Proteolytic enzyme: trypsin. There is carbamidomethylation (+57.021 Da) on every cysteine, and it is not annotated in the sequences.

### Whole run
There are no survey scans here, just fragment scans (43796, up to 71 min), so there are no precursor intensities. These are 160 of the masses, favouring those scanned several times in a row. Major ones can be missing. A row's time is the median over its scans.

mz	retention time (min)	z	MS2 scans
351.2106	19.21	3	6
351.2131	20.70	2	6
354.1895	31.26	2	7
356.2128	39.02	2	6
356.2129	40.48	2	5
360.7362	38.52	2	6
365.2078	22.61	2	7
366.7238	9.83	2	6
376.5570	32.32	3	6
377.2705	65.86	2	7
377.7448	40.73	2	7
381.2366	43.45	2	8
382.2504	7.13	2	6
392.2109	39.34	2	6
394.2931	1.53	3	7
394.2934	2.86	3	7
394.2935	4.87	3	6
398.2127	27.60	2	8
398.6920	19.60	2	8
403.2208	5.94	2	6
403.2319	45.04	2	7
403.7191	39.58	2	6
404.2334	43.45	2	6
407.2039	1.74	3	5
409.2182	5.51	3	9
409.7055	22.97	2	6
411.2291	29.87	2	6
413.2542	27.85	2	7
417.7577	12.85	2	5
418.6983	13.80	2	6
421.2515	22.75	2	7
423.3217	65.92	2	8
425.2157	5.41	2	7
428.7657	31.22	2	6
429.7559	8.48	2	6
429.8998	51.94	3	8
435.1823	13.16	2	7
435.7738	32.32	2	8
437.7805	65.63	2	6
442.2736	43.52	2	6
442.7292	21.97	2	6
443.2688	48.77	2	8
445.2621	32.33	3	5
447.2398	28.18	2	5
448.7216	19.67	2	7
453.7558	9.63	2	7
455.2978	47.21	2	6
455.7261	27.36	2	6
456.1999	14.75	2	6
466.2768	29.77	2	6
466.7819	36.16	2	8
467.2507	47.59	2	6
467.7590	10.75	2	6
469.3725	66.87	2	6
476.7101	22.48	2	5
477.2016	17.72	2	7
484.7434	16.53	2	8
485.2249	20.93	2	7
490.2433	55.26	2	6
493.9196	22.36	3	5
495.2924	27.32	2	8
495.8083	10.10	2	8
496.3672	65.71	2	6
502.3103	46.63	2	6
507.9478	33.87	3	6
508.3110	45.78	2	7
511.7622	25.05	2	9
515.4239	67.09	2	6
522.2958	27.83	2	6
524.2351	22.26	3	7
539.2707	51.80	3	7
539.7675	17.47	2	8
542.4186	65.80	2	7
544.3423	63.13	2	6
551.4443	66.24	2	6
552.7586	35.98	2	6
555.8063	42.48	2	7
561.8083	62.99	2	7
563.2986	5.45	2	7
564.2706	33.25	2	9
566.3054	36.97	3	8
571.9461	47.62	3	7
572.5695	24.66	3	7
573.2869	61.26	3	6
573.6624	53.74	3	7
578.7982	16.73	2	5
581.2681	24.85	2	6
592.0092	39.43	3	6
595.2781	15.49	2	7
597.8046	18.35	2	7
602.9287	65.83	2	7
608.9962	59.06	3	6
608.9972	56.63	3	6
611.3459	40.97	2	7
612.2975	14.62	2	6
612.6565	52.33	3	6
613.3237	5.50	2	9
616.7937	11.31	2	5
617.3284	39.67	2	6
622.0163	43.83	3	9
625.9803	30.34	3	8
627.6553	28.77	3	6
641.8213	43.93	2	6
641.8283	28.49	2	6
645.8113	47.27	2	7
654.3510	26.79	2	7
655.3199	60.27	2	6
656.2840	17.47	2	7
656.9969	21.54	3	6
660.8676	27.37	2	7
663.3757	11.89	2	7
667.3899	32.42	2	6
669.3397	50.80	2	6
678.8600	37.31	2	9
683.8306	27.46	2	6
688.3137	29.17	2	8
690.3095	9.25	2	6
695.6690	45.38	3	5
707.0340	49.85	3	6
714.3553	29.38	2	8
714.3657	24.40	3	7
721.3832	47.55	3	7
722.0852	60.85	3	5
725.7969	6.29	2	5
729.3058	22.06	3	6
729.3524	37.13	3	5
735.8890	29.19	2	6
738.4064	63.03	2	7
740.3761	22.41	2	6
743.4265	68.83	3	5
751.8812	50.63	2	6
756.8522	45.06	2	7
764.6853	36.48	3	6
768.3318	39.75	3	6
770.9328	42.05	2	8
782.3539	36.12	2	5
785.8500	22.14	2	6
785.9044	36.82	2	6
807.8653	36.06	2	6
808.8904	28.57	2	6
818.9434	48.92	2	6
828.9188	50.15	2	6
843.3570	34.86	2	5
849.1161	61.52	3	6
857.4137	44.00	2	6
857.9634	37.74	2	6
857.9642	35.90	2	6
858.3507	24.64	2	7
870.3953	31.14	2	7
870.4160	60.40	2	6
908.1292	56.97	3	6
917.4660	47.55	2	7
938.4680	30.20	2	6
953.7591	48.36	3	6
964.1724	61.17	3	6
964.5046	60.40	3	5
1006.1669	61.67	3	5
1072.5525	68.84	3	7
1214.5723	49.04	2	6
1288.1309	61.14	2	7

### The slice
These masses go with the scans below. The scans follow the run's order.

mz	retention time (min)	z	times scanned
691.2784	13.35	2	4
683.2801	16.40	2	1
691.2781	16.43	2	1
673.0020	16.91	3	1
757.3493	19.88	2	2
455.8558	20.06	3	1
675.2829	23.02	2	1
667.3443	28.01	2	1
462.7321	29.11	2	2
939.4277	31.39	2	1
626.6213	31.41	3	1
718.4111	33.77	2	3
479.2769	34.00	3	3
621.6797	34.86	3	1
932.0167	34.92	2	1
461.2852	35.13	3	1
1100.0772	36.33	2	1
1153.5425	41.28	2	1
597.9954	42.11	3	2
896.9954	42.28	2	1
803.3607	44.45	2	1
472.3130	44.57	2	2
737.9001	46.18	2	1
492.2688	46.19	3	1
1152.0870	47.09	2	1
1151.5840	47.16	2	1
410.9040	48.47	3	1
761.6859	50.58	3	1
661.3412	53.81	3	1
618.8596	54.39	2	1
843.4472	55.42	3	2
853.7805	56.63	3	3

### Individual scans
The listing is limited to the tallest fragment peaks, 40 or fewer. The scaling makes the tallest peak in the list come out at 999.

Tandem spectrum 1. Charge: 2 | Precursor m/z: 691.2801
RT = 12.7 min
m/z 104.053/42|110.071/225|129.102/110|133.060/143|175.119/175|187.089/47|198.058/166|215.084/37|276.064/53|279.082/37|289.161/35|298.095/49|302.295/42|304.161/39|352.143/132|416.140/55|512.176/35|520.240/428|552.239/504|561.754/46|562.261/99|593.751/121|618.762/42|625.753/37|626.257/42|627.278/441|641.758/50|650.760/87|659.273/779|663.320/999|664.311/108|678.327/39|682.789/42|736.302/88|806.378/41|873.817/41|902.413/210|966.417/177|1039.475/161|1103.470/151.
Call: MM(+15.99)HCQNM(+15.99)LER [85%]; M(+15.99)MHCQNM(+15.99)LER [15%]
Positional isomers that this scan does not fully resolve.
Annotated peaks, assuming the first: 104.053 -> imm M, 110.071 -> imm H, 175.119 -> y1, 215.084 -> b2-CH4SO, 279.082 -> b2, 304.161 -> y2, 352.143 -> b3-CH4SO, 416.140 -> b3, 512.176 -> b4-CH4SO, 520.240 -> y8-CH4SO++, 552.239 -> y8++, 625.753 -> y9++, 626.257 -> y9++ isotope, 659.273 -> parent-CH4SO++, 678.327 -> y5, 806.378 -> y6, 902.413 -> y7-CH4SO, 966.417 -> y7, 1039.475 -> y8-CH4SO, 1103.470 -> y8

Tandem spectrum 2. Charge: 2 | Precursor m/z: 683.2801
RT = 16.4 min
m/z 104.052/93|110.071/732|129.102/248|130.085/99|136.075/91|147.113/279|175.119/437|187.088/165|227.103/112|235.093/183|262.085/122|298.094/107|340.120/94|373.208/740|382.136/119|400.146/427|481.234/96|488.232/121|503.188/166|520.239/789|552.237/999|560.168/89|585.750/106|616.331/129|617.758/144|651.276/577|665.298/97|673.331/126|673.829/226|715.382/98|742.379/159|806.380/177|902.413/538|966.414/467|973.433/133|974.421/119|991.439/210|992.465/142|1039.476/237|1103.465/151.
Against scan 1, this peptide measures about 16.00 Da lighter. Recurring here: that scan's y1, y6, y7, y8 and y8++. Moved by the same mass, divided by the ion's charge: that scan's b3 to 400.146, y9++ to 617.758.
Call: MMHCQNM(+15.99)LER [99%]
Annotated peaks: 104.052 -> imm M, 110.071 -> imm H, 175.119 -> y1, 235.093 -> a2, 382.136 -> b3-H2O, 400.146 -> b3, 520.239 -> y8-CH4SO++, 552.237 -> y8++, 560.168 -> b4, 617.758 -> y9++, 651.276 -> parent-CH4SO++, 742.379 -> y6-CH4SO, 806.380 -> y6, 902.413 -> y7-CH4SO, 966.414 -> y7, 1039.476 -> y8-CH4SO, 1103.465 -> y8
Probable co-eluting peptide: EGGNYQVKDPEK (2+), giving 147.113 -> y1, 373.208 -> y3, 488.232 -> y4, 616.331 -> y5, 991.439 -> b9

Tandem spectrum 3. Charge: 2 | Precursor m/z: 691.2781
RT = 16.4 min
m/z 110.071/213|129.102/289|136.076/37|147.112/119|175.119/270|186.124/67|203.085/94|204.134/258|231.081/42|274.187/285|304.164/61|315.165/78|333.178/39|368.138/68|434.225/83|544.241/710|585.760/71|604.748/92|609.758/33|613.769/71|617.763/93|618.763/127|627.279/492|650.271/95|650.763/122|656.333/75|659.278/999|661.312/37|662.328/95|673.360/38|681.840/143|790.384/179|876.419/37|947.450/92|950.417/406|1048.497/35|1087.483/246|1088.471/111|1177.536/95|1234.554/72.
Call: M(+15.99)M(+15.99)HCQNMLER [99%]
Annotated peaks: 110.071 -> imm H, 175.119 -> y1, 231.081 -> b2-CH4SO, 304.164 -> y2, 368.138 -> b3-CH4SO, 544.241 -> y8++, 585.760 -> y9-CH4SO++, 617.763 -> y9++, 659.278 -> parent-CH4SO++, 662.328 -> y5, 790.384 -> y6, 950.417 -> y7, 1087.483 -> y8

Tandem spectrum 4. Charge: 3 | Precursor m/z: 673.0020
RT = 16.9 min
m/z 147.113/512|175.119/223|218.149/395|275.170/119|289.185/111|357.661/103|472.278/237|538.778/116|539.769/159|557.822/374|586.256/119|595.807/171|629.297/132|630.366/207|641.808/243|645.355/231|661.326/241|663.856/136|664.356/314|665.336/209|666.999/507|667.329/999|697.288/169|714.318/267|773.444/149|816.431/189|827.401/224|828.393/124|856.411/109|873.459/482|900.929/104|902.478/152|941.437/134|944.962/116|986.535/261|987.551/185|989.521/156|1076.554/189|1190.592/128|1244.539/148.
Call: QADRDQINSSEKENLAAK [99%]
Annotated peaks: 147.113 -> y1, 218.149 -> y2, 289.185 -> y3, 357.661 -> b6++, 538.778 -> y10++, 586.256 -> b5, 595.807 -> y11++, 645.355 -> y6, 666.999 -> parent-H2O+++, 667.329 -> parent-NH3+++, 697.288 -> b6-NH3, 714.318 -> b6, 773.444 -> y7, 827.401 -> b7, 856.411 -> b15-NH3++, 900.929 -> y16-NH3++, 902.478 -> y8, 941.437 -> b8, 944.962 -> y17++, 989.521 -> y9, 1076.554 -> y10, 1190.592 -> y11, 1244.539 -> b11

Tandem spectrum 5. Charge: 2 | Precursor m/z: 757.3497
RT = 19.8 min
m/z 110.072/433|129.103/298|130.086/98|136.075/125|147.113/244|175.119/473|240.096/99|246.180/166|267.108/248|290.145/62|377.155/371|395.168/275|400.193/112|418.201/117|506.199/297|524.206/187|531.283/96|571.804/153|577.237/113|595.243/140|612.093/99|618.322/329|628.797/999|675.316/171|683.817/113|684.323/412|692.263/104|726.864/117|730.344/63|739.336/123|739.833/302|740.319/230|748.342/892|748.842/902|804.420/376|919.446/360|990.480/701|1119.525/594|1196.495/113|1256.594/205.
Call: EQHEADSVSLQDR [99%]
Annotated peaks: 110.072 -> imm H, 175.119 -> y1, 240.096 -> b2-H2O, 267.108 -> int(HE), 290.145 -> y2, 377.155 -> b3-H2O, 395.168 -> b3, 400.193 -> y3-H2O, 418.201 -> y3, 506.199 -> b4-H2O, 524.206 -> b4, 531.283 -> y4, 577.237 -> b5-H2O, 595.243 -> b5, 618.322 -> y5, 628.797 -> y11++, 683.817 -> y12-H2O++, 684.323 -> y12-NH3++, 692.263 -> b6-H2O, 748.342 -> parent-H2O++, 748.842 -> parent-NH3++, 804.420 -> y7, 919.446 -> y8, 990.480 -> y9, 1119.525 -> y10, 1256.594 -> y11

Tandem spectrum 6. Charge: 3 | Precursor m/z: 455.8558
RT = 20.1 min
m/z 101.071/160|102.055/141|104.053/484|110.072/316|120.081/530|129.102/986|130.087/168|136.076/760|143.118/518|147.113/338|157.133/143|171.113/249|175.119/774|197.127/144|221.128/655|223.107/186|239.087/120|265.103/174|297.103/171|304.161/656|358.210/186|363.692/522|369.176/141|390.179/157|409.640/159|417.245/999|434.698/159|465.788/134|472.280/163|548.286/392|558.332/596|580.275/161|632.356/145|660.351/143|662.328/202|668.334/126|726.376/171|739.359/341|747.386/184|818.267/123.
Compared with scan 3, this peptide measures about 16.00 Da lighter. The peaks in common include scan 3's y1, y2 and y5.
Call: MM(+15.99)HCQNMLER [60%]; M(+15.99)MHCQNMLER [40%]
Positional isomers that this scan does not fully resolve.
Annotated peaks, assuming the first: 101.071 -> imm Q, 102.055 -> imm E, 104.053 -> imm M, 110.072 -> imm H, 175.119 -> y1, 304.161 -> y2, 409.640 -> b6++, 417.245 -> y3, 548.286 -> y4, 662.328 -> y5, 818.267 -> b6

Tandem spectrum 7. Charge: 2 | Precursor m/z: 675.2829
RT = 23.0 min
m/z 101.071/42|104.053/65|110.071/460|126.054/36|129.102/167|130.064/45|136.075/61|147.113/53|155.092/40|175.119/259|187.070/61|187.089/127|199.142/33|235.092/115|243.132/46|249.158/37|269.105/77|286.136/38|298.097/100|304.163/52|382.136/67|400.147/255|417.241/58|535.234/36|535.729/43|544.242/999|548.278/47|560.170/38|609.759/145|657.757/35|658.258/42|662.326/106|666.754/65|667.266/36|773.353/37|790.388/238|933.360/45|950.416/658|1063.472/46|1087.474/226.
Against scan 2, this peptide measures about 15.99 Da lighter. The peaks in common include that scan's b3, b4 and y1. Shifted by that mass, divided by the ion's charge: that scan's y6 to 790.388, y7 to 950.416, y8 to 1087.474, y8++ to 544.242, y9++ to 609.759.
Call: MMHCQNMLER [99%]
Annotated peaks: 101.071 -> imm Q, 104.053 -> imm M, 110.071 -> imm H, 175.119 -> y1, 235.092 -> a2, 243.132 -> int(LE), 269.105 -> int(MH), 298.097 -> int(HC), 304.163 -> y2, 382.136 -> b3-H2O, 400.147 -> b3, 417.241 -> y3, 535.234 -> y8-H2O++, 535.729 -> y8-NH3++, 544.242 -> y8++, 548.278 -> y4, 560.170 -> b4, 609.759 -> y9++, 662.326 -> y5, 773.353 -> y6-NH3, 790.388 -> y6, 950.416 -> y7, 1087.474 -> y8

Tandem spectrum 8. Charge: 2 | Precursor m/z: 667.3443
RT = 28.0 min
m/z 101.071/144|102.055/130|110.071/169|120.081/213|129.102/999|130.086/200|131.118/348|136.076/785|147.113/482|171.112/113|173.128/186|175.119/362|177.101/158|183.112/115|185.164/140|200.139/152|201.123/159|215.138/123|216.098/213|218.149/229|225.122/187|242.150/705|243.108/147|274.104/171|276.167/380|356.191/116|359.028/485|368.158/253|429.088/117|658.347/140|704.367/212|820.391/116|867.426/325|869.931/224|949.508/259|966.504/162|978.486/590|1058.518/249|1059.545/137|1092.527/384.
Call: LQNPTNDYVAAK [90%]
Annotated peaks: 101.071 -> imm Q, 129.102 -> y1-H2O, 130.086 -> y1-NH3, 136.076 -> imm Y, 147.113 -> y1, 200.139 -> y2-H2O, 201.123 -> y2-NH3, 218.149 -> y2, 225.122 -> b2-NH3, 242.150 -> b2, 356.191 -> b3, 978.486 -> y9, 1092.527 -> y10

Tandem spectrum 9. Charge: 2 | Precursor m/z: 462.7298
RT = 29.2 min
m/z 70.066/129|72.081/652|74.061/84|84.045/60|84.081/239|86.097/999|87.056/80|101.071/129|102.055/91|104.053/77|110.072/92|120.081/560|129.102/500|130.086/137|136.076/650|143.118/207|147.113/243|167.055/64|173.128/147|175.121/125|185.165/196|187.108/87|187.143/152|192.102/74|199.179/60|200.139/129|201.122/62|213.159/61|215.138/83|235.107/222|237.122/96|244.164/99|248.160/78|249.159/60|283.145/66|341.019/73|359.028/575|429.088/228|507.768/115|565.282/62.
Call: no reliable match

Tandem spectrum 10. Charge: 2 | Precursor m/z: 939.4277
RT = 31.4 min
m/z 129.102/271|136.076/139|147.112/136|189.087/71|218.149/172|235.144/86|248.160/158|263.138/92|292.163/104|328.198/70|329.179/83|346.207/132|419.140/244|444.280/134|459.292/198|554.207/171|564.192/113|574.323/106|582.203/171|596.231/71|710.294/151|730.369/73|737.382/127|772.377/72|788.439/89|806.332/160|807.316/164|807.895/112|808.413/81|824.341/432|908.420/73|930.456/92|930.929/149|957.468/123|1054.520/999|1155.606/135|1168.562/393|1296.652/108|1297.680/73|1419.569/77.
Call: TSDDYKNPGYYDIQAK [99%]
Annotated peaks: 129.102 -> y1-H2O, 136.076 -> imm Y, 147.112 -> y1, 189.087 -> b2, 218.149 -> y2, 292.163 -> int(YK), 328.198 -> y3-H2O, 329.179 -> y3-NH3, 346.207 -> y3, 419.140 -> b4, 459.292 -> y4, 554.207 -> a5, 564.192 -> b5-H2O, 574.323 -> y5, 582.203 -> b5, 596.231 -> int(PGYYD), 710.294 -> b6, 730.369 -> y12++, 737.382 -> y6, 806.332 -> b7-H2O, 807.316 -> b7-NH3, 824.341 -> b7, 957.468 -> y8, 1054.520 -> y9, 1168.562 -> y10, 1296.652 -> y11, 1419.569 -> b12

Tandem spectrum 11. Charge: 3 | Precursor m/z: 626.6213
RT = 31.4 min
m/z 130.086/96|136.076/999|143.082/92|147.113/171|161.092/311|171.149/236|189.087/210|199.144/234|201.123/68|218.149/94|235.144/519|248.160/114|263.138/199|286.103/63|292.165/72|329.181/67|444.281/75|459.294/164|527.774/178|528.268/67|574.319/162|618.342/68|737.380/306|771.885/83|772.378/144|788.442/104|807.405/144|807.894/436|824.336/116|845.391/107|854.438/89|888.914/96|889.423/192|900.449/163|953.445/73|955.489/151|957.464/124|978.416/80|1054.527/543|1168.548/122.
The same neutral mass as scan 10, at another charge and at about the same time. Recurring here: scan 10's y1, y2, y4, y5, y6, y8, y9 and y10.
Call: TSDDYKNPGYYDIQAK [99%]
Annotated peaks: 130.086 -> y1-NH3, 136.076 -> imm Y, 147.113 -> y1, 161.092 -> a2, 189.087 -> b2, 201.123 -> y2-NH3, 218.149 -> y2, 286.103 -> b3-H2O, 292.165 -> int(YK), 329.181 -> y3-NH3, 459.294 -> y4, 574.319 -> y5, 737.380 -> y6, 824.336 -> b7, 845.391 -> y14++, 888.914 -> y15++, 889.423 -> y15++ isotope, 900.449 -> y7, 957.464 -> y8, 978.416 -> b9, 1054.527 -> y9, 1168.548 -> y10

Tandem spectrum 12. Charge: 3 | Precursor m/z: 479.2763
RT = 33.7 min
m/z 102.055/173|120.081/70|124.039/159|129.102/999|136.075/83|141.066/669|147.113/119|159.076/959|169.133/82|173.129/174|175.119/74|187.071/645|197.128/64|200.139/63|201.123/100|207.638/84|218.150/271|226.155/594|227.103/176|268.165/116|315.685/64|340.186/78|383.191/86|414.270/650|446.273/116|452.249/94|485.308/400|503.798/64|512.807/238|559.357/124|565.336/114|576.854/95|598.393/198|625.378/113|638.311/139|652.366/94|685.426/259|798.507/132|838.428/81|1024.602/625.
Call: GEPKPELSLAPVAK [99%]
Annotated peaks: 102.055 -> imm E, 129.102 -> y1-H2O, 147.113 -> y1, 159.076 -> a2, 169.133 -> int(PV-CO), 187.071 -> b2, 197.128 -> int(PV), 200.139 -> y2-H2O, 201.123 -> y2-NH3, 207.638 -> y4++, 218.150 -> y2, 226.155 -> int(PK), 227.103 -> int(EP), 268.165 -> int(APV), 340.186 -> int(PEL), 414.270 -> y4, 452.249 -> int(EPKP), 485.308 -> y5, 503.798 -> y10-H2O++, 512.807 -> y10++, 565.336 -> int(PKPEL), 576.854 -> y11++, 598.393 -> y6, 625.378 -> y12++, 638.311 -> b6, 652.366 -> int(PKPELS), 685.426 -> y7, 798.507 -> y8, 838.428 -> b8, 1024.602 -> y10

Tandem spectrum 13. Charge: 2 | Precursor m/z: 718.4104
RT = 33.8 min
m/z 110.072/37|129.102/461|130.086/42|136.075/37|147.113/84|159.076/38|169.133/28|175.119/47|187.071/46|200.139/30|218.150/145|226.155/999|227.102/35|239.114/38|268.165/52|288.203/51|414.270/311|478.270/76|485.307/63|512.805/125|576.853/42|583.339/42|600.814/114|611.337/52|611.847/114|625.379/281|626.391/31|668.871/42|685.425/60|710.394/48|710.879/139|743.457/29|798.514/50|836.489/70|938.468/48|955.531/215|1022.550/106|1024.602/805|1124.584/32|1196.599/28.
The same neutral mass as scan 12, in a different charge state and at about the same time. Recurring here: scan 12's y4, y5, y7, y8, y10, y10++, y11++ and y12++.
Call: GEPKPELSLAPVAK [99%]
Annotated peaks: 129.102 -> y1-H2O, 130.086 -> y1-NH3, 147.113 -> y1, 159.076 -> a2, 187.071 -> b2, 200.139 -> y2-H2O, 218.150 -> y2, 226.155 -> int(PK), 227.102 -> int(EP), 268.165 -> int(APV), 414.270 -> y4, 485.307 -> y5, 512.805 -> y10++, 576.853 -> y11++, 611.337 -> int(PELSLA), 625.379 -> y12++, 685.425 -> y7, 798.514 -> y8, 1022.550 -> b10, 1024.602 -> y10

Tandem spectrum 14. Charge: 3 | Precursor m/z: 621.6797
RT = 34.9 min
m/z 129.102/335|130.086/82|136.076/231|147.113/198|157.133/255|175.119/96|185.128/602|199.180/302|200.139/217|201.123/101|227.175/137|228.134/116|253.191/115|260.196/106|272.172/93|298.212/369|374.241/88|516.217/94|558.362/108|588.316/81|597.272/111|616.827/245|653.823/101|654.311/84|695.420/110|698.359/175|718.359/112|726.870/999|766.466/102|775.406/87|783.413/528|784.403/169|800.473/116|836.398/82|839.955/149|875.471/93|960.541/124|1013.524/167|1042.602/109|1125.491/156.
Call: IAIIGYGSQGHAHALNLK [99%]
Annotated peaks: 129.102 -> y1-H2O, 130.086 -> y1-NH3, 136.076 -> imm Y, 147.113 -> y1, 157.133 -> a2, 185.128 -> b2, 199.180 -> int(II-CO), 200.139 -> int(LN-CO), 227.175 -> int(II), 228.134 -> int(LN), 260.196 -> y2, 298.212 -> b3, 374.241 -> y3, 558.362 -> y5, 588.316 -> y11++, 616.827 -> y12++, 695.420 -> y6, 698.359 -> y13++, 718.359 -> y14-NH3++, 726.870 -> y14++, 783.413 -> y15++, 839.955 -> y16++, 875.471 -> y17++, 960.541 -> y9

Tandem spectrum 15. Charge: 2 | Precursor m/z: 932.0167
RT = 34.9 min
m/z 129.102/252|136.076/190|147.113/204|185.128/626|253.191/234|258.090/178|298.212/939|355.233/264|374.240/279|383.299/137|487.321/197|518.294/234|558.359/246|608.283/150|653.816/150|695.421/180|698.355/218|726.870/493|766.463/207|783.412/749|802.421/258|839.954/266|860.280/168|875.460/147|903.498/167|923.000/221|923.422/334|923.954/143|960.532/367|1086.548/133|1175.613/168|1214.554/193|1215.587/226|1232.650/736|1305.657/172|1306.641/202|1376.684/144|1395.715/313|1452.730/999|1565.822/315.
The same neutral mass as scan 14, at another charge and at about the same time. Shared peaks include scan 14's y3, y5, y6, y13++, y14++, y15++, y16++ and y17++.
Call: IAIIGYGSQGHAHALNLK [99%]
Annotated peaks: 129.102 -> y1-H2O, 136.076 -> imm Y, 147.113 -> y1, 185.128 -> b2, 298.212 -> b3, 355.233 -> int(AIIG), 374.240 -> y3, 487.321 -> y4, 558.359 -> y5, 695.421 -> y6, 698.355 -> y13++, 726.870 -> y14++, 766.463 -> y7, 783.412 -> y15++, 802.421 -> b16++, 839.954 -> y16++, 875.460 -> y17++, 903.498 -> b9, 923.000 -> parent-H2O++, 1175.613 -> y11, 1232.650 -> y12, 1305.657 -> b13, 1376.684 -> b14, 1395.715 -> y13, 1452.730 -> y14, 1565.822 -> y15

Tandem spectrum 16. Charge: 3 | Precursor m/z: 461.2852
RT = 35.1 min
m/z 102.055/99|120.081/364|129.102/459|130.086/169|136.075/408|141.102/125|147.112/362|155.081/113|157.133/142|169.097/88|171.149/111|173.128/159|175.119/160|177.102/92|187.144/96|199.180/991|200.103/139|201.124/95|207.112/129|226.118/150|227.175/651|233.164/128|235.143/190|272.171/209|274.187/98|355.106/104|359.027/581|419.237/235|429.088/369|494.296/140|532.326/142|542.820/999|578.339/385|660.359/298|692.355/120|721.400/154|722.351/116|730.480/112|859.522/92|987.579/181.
Call: LLAPGAEAIKATVK [90%]
Annotated peaks: 102.055 -> imm E, 129.102 -> y1-H2O, 130.086 -> y1-NH3, 141.102 -> int(AP-CO), 147.112 -> y1, 155.081 -> int(PG), 169.097 -> int(AP), 199.180 -> a2, 201.124 -> y4-NH3++, 226.118 -> int(APG), 227.175 -> b2, 494.296 -> y10++, 542.820 -> y11++, 578.339 -> y12++, 730.480 -> y7, 859.522 -> y8, 987.579 -> y10

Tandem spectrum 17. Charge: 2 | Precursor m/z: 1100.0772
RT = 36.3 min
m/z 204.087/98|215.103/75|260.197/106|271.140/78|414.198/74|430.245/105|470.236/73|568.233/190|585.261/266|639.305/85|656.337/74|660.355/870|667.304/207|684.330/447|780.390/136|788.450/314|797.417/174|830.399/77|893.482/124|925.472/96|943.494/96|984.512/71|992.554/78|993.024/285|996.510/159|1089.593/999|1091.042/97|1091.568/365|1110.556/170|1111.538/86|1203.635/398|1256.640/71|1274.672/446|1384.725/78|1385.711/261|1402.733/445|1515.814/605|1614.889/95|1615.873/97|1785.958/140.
Call: VDAQGNVIQANPGFKPSSEIK [99%]
Annotated peaks: 215.103 -> b2, 260.197 -> y2, 271.140 -> int(GNV), 414.198 -> b4, 430.245 -> int(PGFK), 568.233 -> b6-NH3, 585.261 -> b6, 656.337 -> a7, 660.355 -> y6, 667.304 -> b7-NH3, 684.330 -> b7, 780.390 -> b8-NH3, 788.450 -> y7, 797.417 -> b8, 893.482 -> y17++, 925.472 -> b9, 984.512 -> y19-NH3++, 993.024 -> y19++, 996.510 -> b10, 1089.593 -> y10, 1091.568 -> parent-NH3++, 1110.556 -> b11, 1203.635 -> y11, 1274.672 -> y12, 1384.725 -> y13-H2O, 1385.711 -> y13-NH3, 1402.733 -> y13, 1515.814 -> y14, 1614.889 -> y15, 1785.958 -> y17

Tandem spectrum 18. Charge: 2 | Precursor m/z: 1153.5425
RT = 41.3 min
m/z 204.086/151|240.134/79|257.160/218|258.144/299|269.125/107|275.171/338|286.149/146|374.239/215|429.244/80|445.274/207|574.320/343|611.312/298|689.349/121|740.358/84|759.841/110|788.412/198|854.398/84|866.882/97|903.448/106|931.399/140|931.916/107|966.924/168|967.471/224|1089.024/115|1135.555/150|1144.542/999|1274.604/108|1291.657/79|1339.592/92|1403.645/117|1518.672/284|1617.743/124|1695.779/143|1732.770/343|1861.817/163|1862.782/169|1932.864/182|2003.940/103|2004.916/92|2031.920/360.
Call: ERPIDENLGSYEDVDEAVQK [99%]
Annotated peaks: 257.160 -> y2-H2O, 258.144 -> y2-NH3, 269.125 -> b2-NH3, 275.171 -> y2, 286.149 -> b2, 374.239 -> y3, 445.274 -> y4, 574.320 -> y5, 611.312 -> b5, 689.349 -> y6, 740.358 -> b6, 759.841 -> b13++, 788.412 -> y7, 854.398 -> b7, 866.882 -> b15++, 903.448 -> y8, 931.399 -> b16++, 966.924 -> b17++, 967.471 -> b8, 1089.024 -> y19++, 1144.542 -> parent-H2O++, 1274.604 -> b11, 1339.592 -> y12, 1403.645 -> b12, 1518.672 -> b13, 1617.743 -> b14, 1695.779 -> y15, 1732.770 -> b15, 1861.817 -> b16, 1932.864 -> b17, 2003.940 -> y18-NH3, 2031.920 -> b18

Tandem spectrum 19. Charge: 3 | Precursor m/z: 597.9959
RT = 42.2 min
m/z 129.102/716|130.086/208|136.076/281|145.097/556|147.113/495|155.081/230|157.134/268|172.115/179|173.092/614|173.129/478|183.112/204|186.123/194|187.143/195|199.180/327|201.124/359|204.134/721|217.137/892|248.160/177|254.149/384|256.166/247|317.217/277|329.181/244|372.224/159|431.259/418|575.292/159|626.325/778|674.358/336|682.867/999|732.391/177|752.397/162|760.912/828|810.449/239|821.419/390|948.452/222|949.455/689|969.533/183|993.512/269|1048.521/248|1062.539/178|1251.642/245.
Call: ATVGVIGNGDHNLINIGK [99%]
Annotated peaks: 129.102 -> y1-H2O, 130.086 -> y1-NH3, 145.097 -> a2, 147.113 -> y1, 155.081 -> b2-H2O, 173.092 -> b2, 173.129 -> int(TV-CO), 183.112 -> int(TV-H2O), 186.123 -> y2-H2O, 201.124 -> int(TV), 204.134 -> y2, 254.149 -> b3-H2O, 256.166 -> int(VGV), 317.217 -> y3, 329.181 -> b4, 431.259 -> y4, 626.325 -> y12++, 674.358 -> y13-NH3++, 682.867 -> y13++, 752.397 -> b9-NH3, 760.912 -> y15++, 810.449 -> y16++, 1251.642 -> y12

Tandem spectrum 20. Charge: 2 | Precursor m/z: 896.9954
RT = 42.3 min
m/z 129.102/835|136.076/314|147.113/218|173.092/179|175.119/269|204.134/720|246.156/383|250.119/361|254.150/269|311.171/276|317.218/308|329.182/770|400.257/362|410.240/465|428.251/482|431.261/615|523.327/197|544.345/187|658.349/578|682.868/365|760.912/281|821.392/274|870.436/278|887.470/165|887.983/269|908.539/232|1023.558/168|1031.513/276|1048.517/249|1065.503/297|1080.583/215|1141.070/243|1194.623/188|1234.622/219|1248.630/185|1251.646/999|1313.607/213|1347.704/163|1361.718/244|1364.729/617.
Call: ATVGVIGNGDHNLINIGK via the M+1 peak [99%]
Annotated peaks: 129.102 -> y1-H2O, 147.113 -> y1, 173.092 -> b2, 204.134 -> y2, 254.150 -> b3-H2O, 311.171 -> b4-H2O, 317.218 -> y3, 329.182 -> b4, 400.257 -> a5, 410.240 -> b5-H2O, 428.251 -> b5, 431.261 -> y4, 523.327 -> b6-H2O, 544.345 -> y5, 682.868 -> y13++, 760.912 -> y15++, 887.983 -> parent-NH3++, 908.539 -> y8, 1023.558 -> y9, 1080.583 -> y10, 1194.623 -> y11, 1234.622 -> y12-NH3, 1248.630 -> b13, 1251.646 -> y12, 1347.704 -> y13-NH3, 1361.718 -> b14, 1364.729 -> y13

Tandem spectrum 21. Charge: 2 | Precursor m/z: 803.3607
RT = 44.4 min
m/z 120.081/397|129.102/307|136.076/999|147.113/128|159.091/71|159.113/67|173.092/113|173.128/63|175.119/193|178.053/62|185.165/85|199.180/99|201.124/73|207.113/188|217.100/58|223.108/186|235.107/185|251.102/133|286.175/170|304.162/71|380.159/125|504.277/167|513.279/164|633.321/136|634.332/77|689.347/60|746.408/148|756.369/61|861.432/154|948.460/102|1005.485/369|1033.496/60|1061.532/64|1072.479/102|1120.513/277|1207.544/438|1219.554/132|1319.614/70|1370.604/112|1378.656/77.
Call: FSYSDGSDLESIER via the M+1 peak [99%]
Annotated peaks: 120.081 -> imm F, 136.076 -> imm Y, 173.128 -> int(SI-CO), 175.119 -> y1, 201.124 -> int(SI), 207.113 -> a2, 217.100 -> b2-H2O, 223.108 -> int(SY-CO), 235.107 -> b2, 251.102 -> int(SY), 304.162 -> y2, 380.159 -> b3-H2O, 504.277 -> y4, 633.321 -> y5, 746.408 -> y6, 861.432 -> y7, 948.460 -> y8, 1005.485 -> y9, 1120.513 -> y10, 1207.544 -> y11, 1370.604 -> y12

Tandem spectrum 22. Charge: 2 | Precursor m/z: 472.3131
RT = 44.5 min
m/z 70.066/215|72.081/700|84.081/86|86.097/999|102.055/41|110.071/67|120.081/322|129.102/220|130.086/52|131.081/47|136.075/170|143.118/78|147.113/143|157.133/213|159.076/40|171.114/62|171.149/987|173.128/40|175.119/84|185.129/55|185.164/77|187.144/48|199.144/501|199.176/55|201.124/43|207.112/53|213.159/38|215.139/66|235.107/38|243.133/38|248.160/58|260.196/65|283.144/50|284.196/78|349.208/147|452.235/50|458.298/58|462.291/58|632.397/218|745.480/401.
Call: VVLGLITTK [99%]
Annotated peaks: 72.081 -> imm V, 84.081 -> imm K-NH3, 86.097 -> imm L/I, 129.102 -> y1-H2O, 130.086 -> y1-NH3, 143.118 -> int(LG-CO), 147.113 -> y1, 171.114 -> int(LG), 171.149 -> a2, 185.164 -> int(VL-CO), 187.144 -> int(IT-CO), 199.144 -> b2, 213.159 -> int(VL), 215.139 -> int(IT), 248.160 -> y2, 284.196 -> int(LGL), 349.208 -> y3, 462.291 -> y4, 632.397 -> y6, 745.480 -> y7

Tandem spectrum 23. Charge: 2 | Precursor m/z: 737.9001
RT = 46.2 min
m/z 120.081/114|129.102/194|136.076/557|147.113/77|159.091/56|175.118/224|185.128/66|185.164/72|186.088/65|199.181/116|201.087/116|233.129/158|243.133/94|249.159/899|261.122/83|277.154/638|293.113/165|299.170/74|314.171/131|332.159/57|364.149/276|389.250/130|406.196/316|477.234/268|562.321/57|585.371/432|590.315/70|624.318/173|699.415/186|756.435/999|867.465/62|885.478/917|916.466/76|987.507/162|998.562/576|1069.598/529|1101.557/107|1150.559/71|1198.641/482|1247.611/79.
Call: LYEALEGNPVTIR [99%]
Annotated peaks: 136.076 -> imm Y, 175.118 -> y1, 185.128 -> int(AL), 201.087 -> int(EA), 243.133 -> int(LE), 249.159 -> a2, 277.154 -> b2, 293.113 -> int(YE), 314.171 -> int(EAL), 364.149 -> int(YEA), 389.250 -> y3, 406.196 -> b3, 477.234 -> b4, 562.321 -> a5, 585.371 -> y5, 590.315 -> b5, 699.415 -> y6, 756.435 -> y7, 867.465 -> y8-H2O, 885.478 -> y8, 998.562 -> y9, 1069.598 -> y10, 1198.641 -> y11

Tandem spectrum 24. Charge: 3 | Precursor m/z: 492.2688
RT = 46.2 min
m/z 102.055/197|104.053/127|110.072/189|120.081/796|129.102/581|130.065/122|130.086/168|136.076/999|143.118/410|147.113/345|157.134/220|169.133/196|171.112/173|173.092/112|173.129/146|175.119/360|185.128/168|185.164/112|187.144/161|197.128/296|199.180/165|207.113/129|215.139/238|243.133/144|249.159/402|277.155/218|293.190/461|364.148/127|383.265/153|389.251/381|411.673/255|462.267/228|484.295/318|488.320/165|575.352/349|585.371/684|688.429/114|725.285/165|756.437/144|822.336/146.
Same neutral mass as scan 23, in a different charge state and at about the same time. The peaks in common include scan 23's b2, y1, y3, y5 and y7.
Call: LYEALEGNPVTIR [99%]
Annotated peaks: 102.055 -> imm E, 136.076 -> imm Y, 175.119 -> y1, 249.159 -> a2, 277.155 -> b2, 293.190 -> y5++, 364.148 -> int(YEA), 389.251 -> y3, 488.320 -> y4, 585.371 -> y5, 756.437 -> y7

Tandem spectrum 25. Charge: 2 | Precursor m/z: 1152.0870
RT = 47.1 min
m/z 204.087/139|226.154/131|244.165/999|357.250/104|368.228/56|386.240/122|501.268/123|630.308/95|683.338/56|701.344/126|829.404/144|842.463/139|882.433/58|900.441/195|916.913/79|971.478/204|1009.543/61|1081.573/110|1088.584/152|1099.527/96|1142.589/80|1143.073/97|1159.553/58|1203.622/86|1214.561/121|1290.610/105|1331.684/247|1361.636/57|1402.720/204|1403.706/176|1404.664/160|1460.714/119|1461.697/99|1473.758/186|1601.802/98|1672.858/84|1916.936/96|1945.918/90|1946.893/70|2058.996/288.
Call: GTKVDEAQAAGADFVGGEELIPK via the M+1 peak [99%]
Annotated peaks: 226.154 -> y2-H2O, 244.165 -> y2, 357.250 -> y3, 368.228 -> b4-H2O, 386.240 -> b4, 501.268 -> b5, 630.308 -> b6, 683.338 -> b7-H2O, 701.344 -> b7, 829.404 -> b8, 842.463 -> y8, 882.433 -> b9-H2O, 900.441 -> b9, 916.913 -> b19++, 971.478 -> b10, 1088.584 -> y10, 1099.527 -> b12, 1142.589 -> parent-H2O++, 1143.073 -> parent-NH3++, 1203.622 -> y11, 1214.561 -> b13, 1331.684 -> y13, 1361.636 -> b14, 1402.720 -> y14, 1460.714 -> b15, 1473.758 -> y15, 1601.802 -> y16, 1672.858 -> y17, 1916.936 -> y19, 1945.918 -> b20, 2058.996 -> b21

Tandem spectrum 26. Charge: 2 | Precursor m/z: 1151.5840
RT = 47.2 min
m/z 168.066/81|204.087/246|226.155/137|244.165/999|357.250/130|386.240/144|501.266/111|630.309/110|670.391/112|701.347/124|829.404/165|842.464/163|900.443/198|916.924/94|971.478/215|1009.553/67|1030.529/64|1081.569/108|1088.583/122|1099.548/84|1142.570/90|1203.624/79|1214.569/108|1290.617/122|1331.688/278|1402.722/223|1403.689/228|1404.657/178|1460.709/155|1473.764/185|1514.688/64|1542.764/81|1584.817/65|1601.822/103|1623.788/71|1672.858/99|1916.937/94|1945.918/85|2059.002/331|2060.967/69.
Call: GTKVDEAQAAGADFVGGEELIPK [99%]
Annotated peaks: 226.155 -> y2-H2O, 244.165 -> y2, 357.250 -> y3, 386.240 -> b4, 501.266 -> b5, 630.309 -> b6, 701.347 -> b7, 829.404 -> b8, 842.464 -> y8, 900.443 -> b9, 916.924 -> b19++, 971.478 -> b10, 1099.548 -> b12, 1142.570 -> parent-H2O++, 1203.624 -> y11, 1214.569 -> b13, 1331.688 -> y13, 1402.722 -> y14, 1460.709 -> b15, 1473.764 -> y15, 1601.822 -> y16, 1672.858 -> y17, 1916.937 -> y19, 1945.918 -> b20, 2059.002 -> b21

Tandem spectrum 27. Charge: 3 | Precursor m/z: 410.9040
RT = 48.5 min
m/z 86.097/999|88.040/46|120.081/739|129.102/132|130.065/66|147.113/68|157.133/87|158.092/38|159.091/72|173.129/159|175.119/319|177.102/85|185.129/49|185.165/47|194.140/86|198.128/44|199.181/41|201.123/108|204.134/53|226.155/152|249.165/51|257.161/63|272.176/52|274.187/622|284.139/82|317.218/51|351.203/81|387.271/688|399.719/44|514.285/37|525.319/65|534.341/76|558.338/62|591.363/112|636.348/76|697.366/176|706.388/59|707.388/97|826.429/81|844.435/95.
Call: KPWIDGFIVR [99%]
Annotated peaks: 86.097 -> imm L/I, 88.040 -> imm D, 120.081 -> imm F, 158.092 -> y1-NH3, 159.091 -> imm W, 175.119 -> y1, 194.140 -> y3++, 226.155 -> b2, 257.161 -> y2-NH3, 274.187 -> y2, 284.139 -> int(PW), 387.271 -> y3, 525.319 -> b4, 534.341 -> y4, 591.363 -> y5, 697.366 -> b6, 706.388 -> y6, 826.429 -> b7-H2O, 844.435 -> b7

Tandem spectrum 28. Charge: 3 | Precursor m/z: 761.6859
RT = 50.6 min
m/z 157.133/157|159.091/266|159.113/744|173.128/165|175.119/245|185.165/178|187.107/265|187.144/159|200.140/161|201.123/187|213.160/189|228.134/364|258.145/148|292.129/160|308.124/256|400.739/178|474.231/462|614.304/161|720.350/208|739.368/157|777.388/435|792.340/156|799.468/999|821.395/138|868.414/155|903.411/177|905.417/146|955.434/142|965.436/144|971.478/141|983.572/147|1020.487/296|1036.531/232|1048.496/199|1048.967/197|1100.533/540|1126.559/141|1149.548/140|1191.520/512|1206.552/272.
Call: SGYAFDWQNLPTYTEM(+15.99)SKK via the M+1 peak [60%]; something else [40%]
Annotated peaks: 159.091 -> imm W, 308.124 -> b3, 739.368 -> y6, 821.395 -> y13++, 1036.531 -> y9-CH4SO, 1100.533 -> y9

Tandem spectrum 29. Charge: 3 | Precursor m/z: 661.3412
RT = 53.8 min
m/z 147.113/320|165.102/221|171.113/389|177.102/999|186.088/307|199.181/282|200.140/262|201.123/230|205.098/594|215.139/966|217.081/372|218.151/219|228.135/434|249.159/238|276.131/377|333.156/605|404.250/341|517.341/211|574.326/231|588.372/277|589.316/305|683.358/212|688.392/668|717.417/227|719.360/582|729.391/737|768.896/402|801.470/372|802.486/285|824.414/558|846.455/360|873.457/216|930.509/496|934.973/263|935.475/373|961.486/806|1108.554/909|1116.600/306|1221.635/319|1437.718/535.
Call: IGFQVSELFDEEALKEK [99%]
Annotated peaks: 147.113 -> y1, 171.113 -> b2, 333.156 -> int(GFQ), 404.250 -> y3, 517.341 -> y4, 588.372 -> y5, 717.417 -> y6, 719.360 -> y12++, 768.896 -> y13++, 824.414 -> y14-NH3++, 846.455 -> y7, 934.973 -> y16++, 935.475 -> y16++ isotope, 961.486 -> y8, 1108.554 -> y9, 1221.635 -> y10, 1437.718 -> y12

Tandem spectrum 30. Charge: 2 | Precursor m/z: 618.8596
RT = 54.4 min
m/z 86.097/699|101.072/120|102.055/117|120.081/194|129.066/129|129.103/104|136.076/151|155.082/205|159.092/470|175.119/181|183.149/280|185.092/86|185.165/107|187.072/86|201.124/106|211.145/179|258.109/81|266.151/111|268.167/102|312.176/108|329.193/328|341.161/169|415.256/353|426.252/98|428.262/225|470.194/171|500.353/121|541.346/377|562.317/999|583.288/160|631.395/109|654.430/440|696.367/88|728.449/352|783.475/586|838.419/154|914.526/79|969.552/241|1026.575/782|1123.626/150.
Call: LPGWEIIVGPR [99%]
Annotated peaks: 86.097 -> imm L/I, 102.055 -> imm E, 155.082 -> int(PG), 159.092 -> imm W, 175.119 -> y1, 183.149 -> a2, 211.145 -> b2, 268.167 -> b3, 329.193 -> y3, 341.161 -> int(PGW), 428.262 -> y4, 541.346 -> y5, 562.317 -> y10++, 583.288 -> b5, 654.430 -> y6, 696.367 -> b6, 783.475 -> y7, 969.552 -> y8, 1026.575 -> y9, 1123.626 -> y10

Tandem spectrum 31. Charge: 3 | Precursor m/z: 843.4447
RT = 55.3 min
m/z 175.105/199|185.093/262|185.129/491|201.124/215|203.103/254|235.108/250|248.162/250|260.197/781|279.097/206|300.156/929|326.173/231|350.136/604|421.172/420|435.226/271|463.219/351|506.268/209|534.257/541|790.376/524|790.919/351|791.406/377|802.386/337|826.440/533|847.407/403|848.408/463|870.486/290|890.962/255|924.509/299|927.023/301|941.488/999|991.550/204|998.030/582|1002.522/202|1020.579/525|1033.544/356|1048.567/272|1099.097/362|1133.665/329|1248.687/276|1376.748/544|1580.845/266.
Call: TTQTNELNVFDVLKYDTVVVTK via the M+1 peak [70%]; TTQ(+0.98)TNELNVFDVLKYDTVVVTK [20%]
The 1 Da shift has two readings: isotope or deamidation.
Annotated peaks, assuming the first: 185.093 -> b2-H2O, 203.103 -> b2, 248.162 -> y2, 870.486 -> y15++, 924.509 -> y8, 927.023 -> y16++, 991.550 -> y17++, 1048.567 -> y18++, 1099.097 -> y19++

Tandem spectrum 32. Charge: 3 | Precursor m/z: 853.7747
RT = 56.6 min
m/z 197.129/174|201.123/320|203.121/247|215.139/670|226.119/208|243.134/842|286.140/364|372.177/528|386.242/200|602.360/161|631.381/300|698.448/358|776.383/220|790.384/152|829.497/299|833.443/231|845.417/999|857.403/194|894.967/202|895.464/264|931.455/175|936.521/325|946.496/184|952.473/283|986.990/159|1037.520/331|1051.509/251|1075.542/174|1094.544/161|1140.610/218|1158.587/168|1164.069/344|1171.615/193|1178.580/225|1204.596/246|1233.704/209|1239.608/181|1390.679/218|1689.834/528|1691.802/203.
Call: LEELGIDVPTTWEELSDAVDKAK via the M+1 peak [99%]
Annotated peaks: 197.129 -> int(VP), 201.123 -> y2-NH3, 215.139 -> a2, 243.134 -> b2, 286.140 -> int(GID), 372.177 -> b3, 631.381 -> y6, 833.443 -> y8, 845.417 -> y15++, 894.967 -> y16++, 895.464 -> y16++ isotope, 952.473 -> y17++, 1037.520 -> y19++, 1075.542 -> y10, 1158.587 -> y21++, 1204.596 -> y11, 1390.679 -> y12, 1689.834 -> y15

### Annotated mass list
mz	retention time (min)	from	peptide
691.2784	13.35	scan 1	MM(+15.99)HCQNM(+15.99)LER (site uncertain)
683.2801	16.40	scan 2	MMHCQNM(+15.99)LER
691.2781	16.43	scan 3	M(+15.99)M(+15.99)HCQNMLER
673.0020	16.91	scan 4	QADRDQINSSEKENLAAK
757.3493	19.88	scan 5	EQHEADSVSLQDR
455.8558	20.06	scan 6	MM(+15.99)HCQNMLER (site uncertain)
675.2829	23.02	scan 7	MMHCQNMLER
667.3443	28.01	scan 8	LQNPTNDYVAAK
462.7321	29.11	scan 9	unknown
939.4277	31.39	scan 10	TSDDYKNPGYYDIQAK
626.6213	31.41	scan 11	TSDDYKNPGYYDIQAK
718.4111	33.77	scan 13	GEPKPELSLAPVAK
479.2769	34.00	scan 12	GEPKPELSLAPVAK
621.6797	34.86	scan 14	IAIIGYGSQGHAHALNLK
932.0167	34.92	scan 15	IAIIGYGSQGHAHALNLK
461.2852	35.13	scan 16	LLAPGAEAIKATVK
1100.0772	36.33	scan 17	VDAQGNVIQANPGFKPSSEIK
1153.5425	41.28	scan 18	ERPIDENLGSYEDVDEAVQK
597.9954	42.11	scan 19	ATVGVIGNGDHNLINIGK
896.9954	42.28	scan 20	ATVGVIGNGDHNLINIGK via the M+1 peak
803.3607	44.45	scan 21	FSYSDGSDLESIER via the M+1 peak
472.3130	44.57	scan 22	VVLGLITTK
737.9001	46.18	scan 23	LYEALEGNPVTIR
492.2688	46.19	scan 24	LYEALEGNPVTIR
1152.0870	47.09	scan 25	GTKVDEAQAAGADFVGGEELIPK via the M+1 peak
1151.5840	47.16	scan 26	GTKVDEAQAAGADFVGGEELIPK
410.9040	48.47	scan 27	KPWIDGFIVR
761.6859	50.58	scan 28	SGYAFDWQNLPTYTEM(+15.99)SKK via the M+1 peak (uncertain)
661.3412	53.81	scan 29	IGFQVSELFDEEALKEK
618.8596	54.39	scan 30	LPGWEIIVGPR
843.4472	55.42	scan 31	TTQTNELNVFDVLKYDTVVVTK via the M+1 peak (uncertain)
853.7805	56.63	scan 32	LEELGIDVPTTWEELSDAVDKAK via the M+1 peak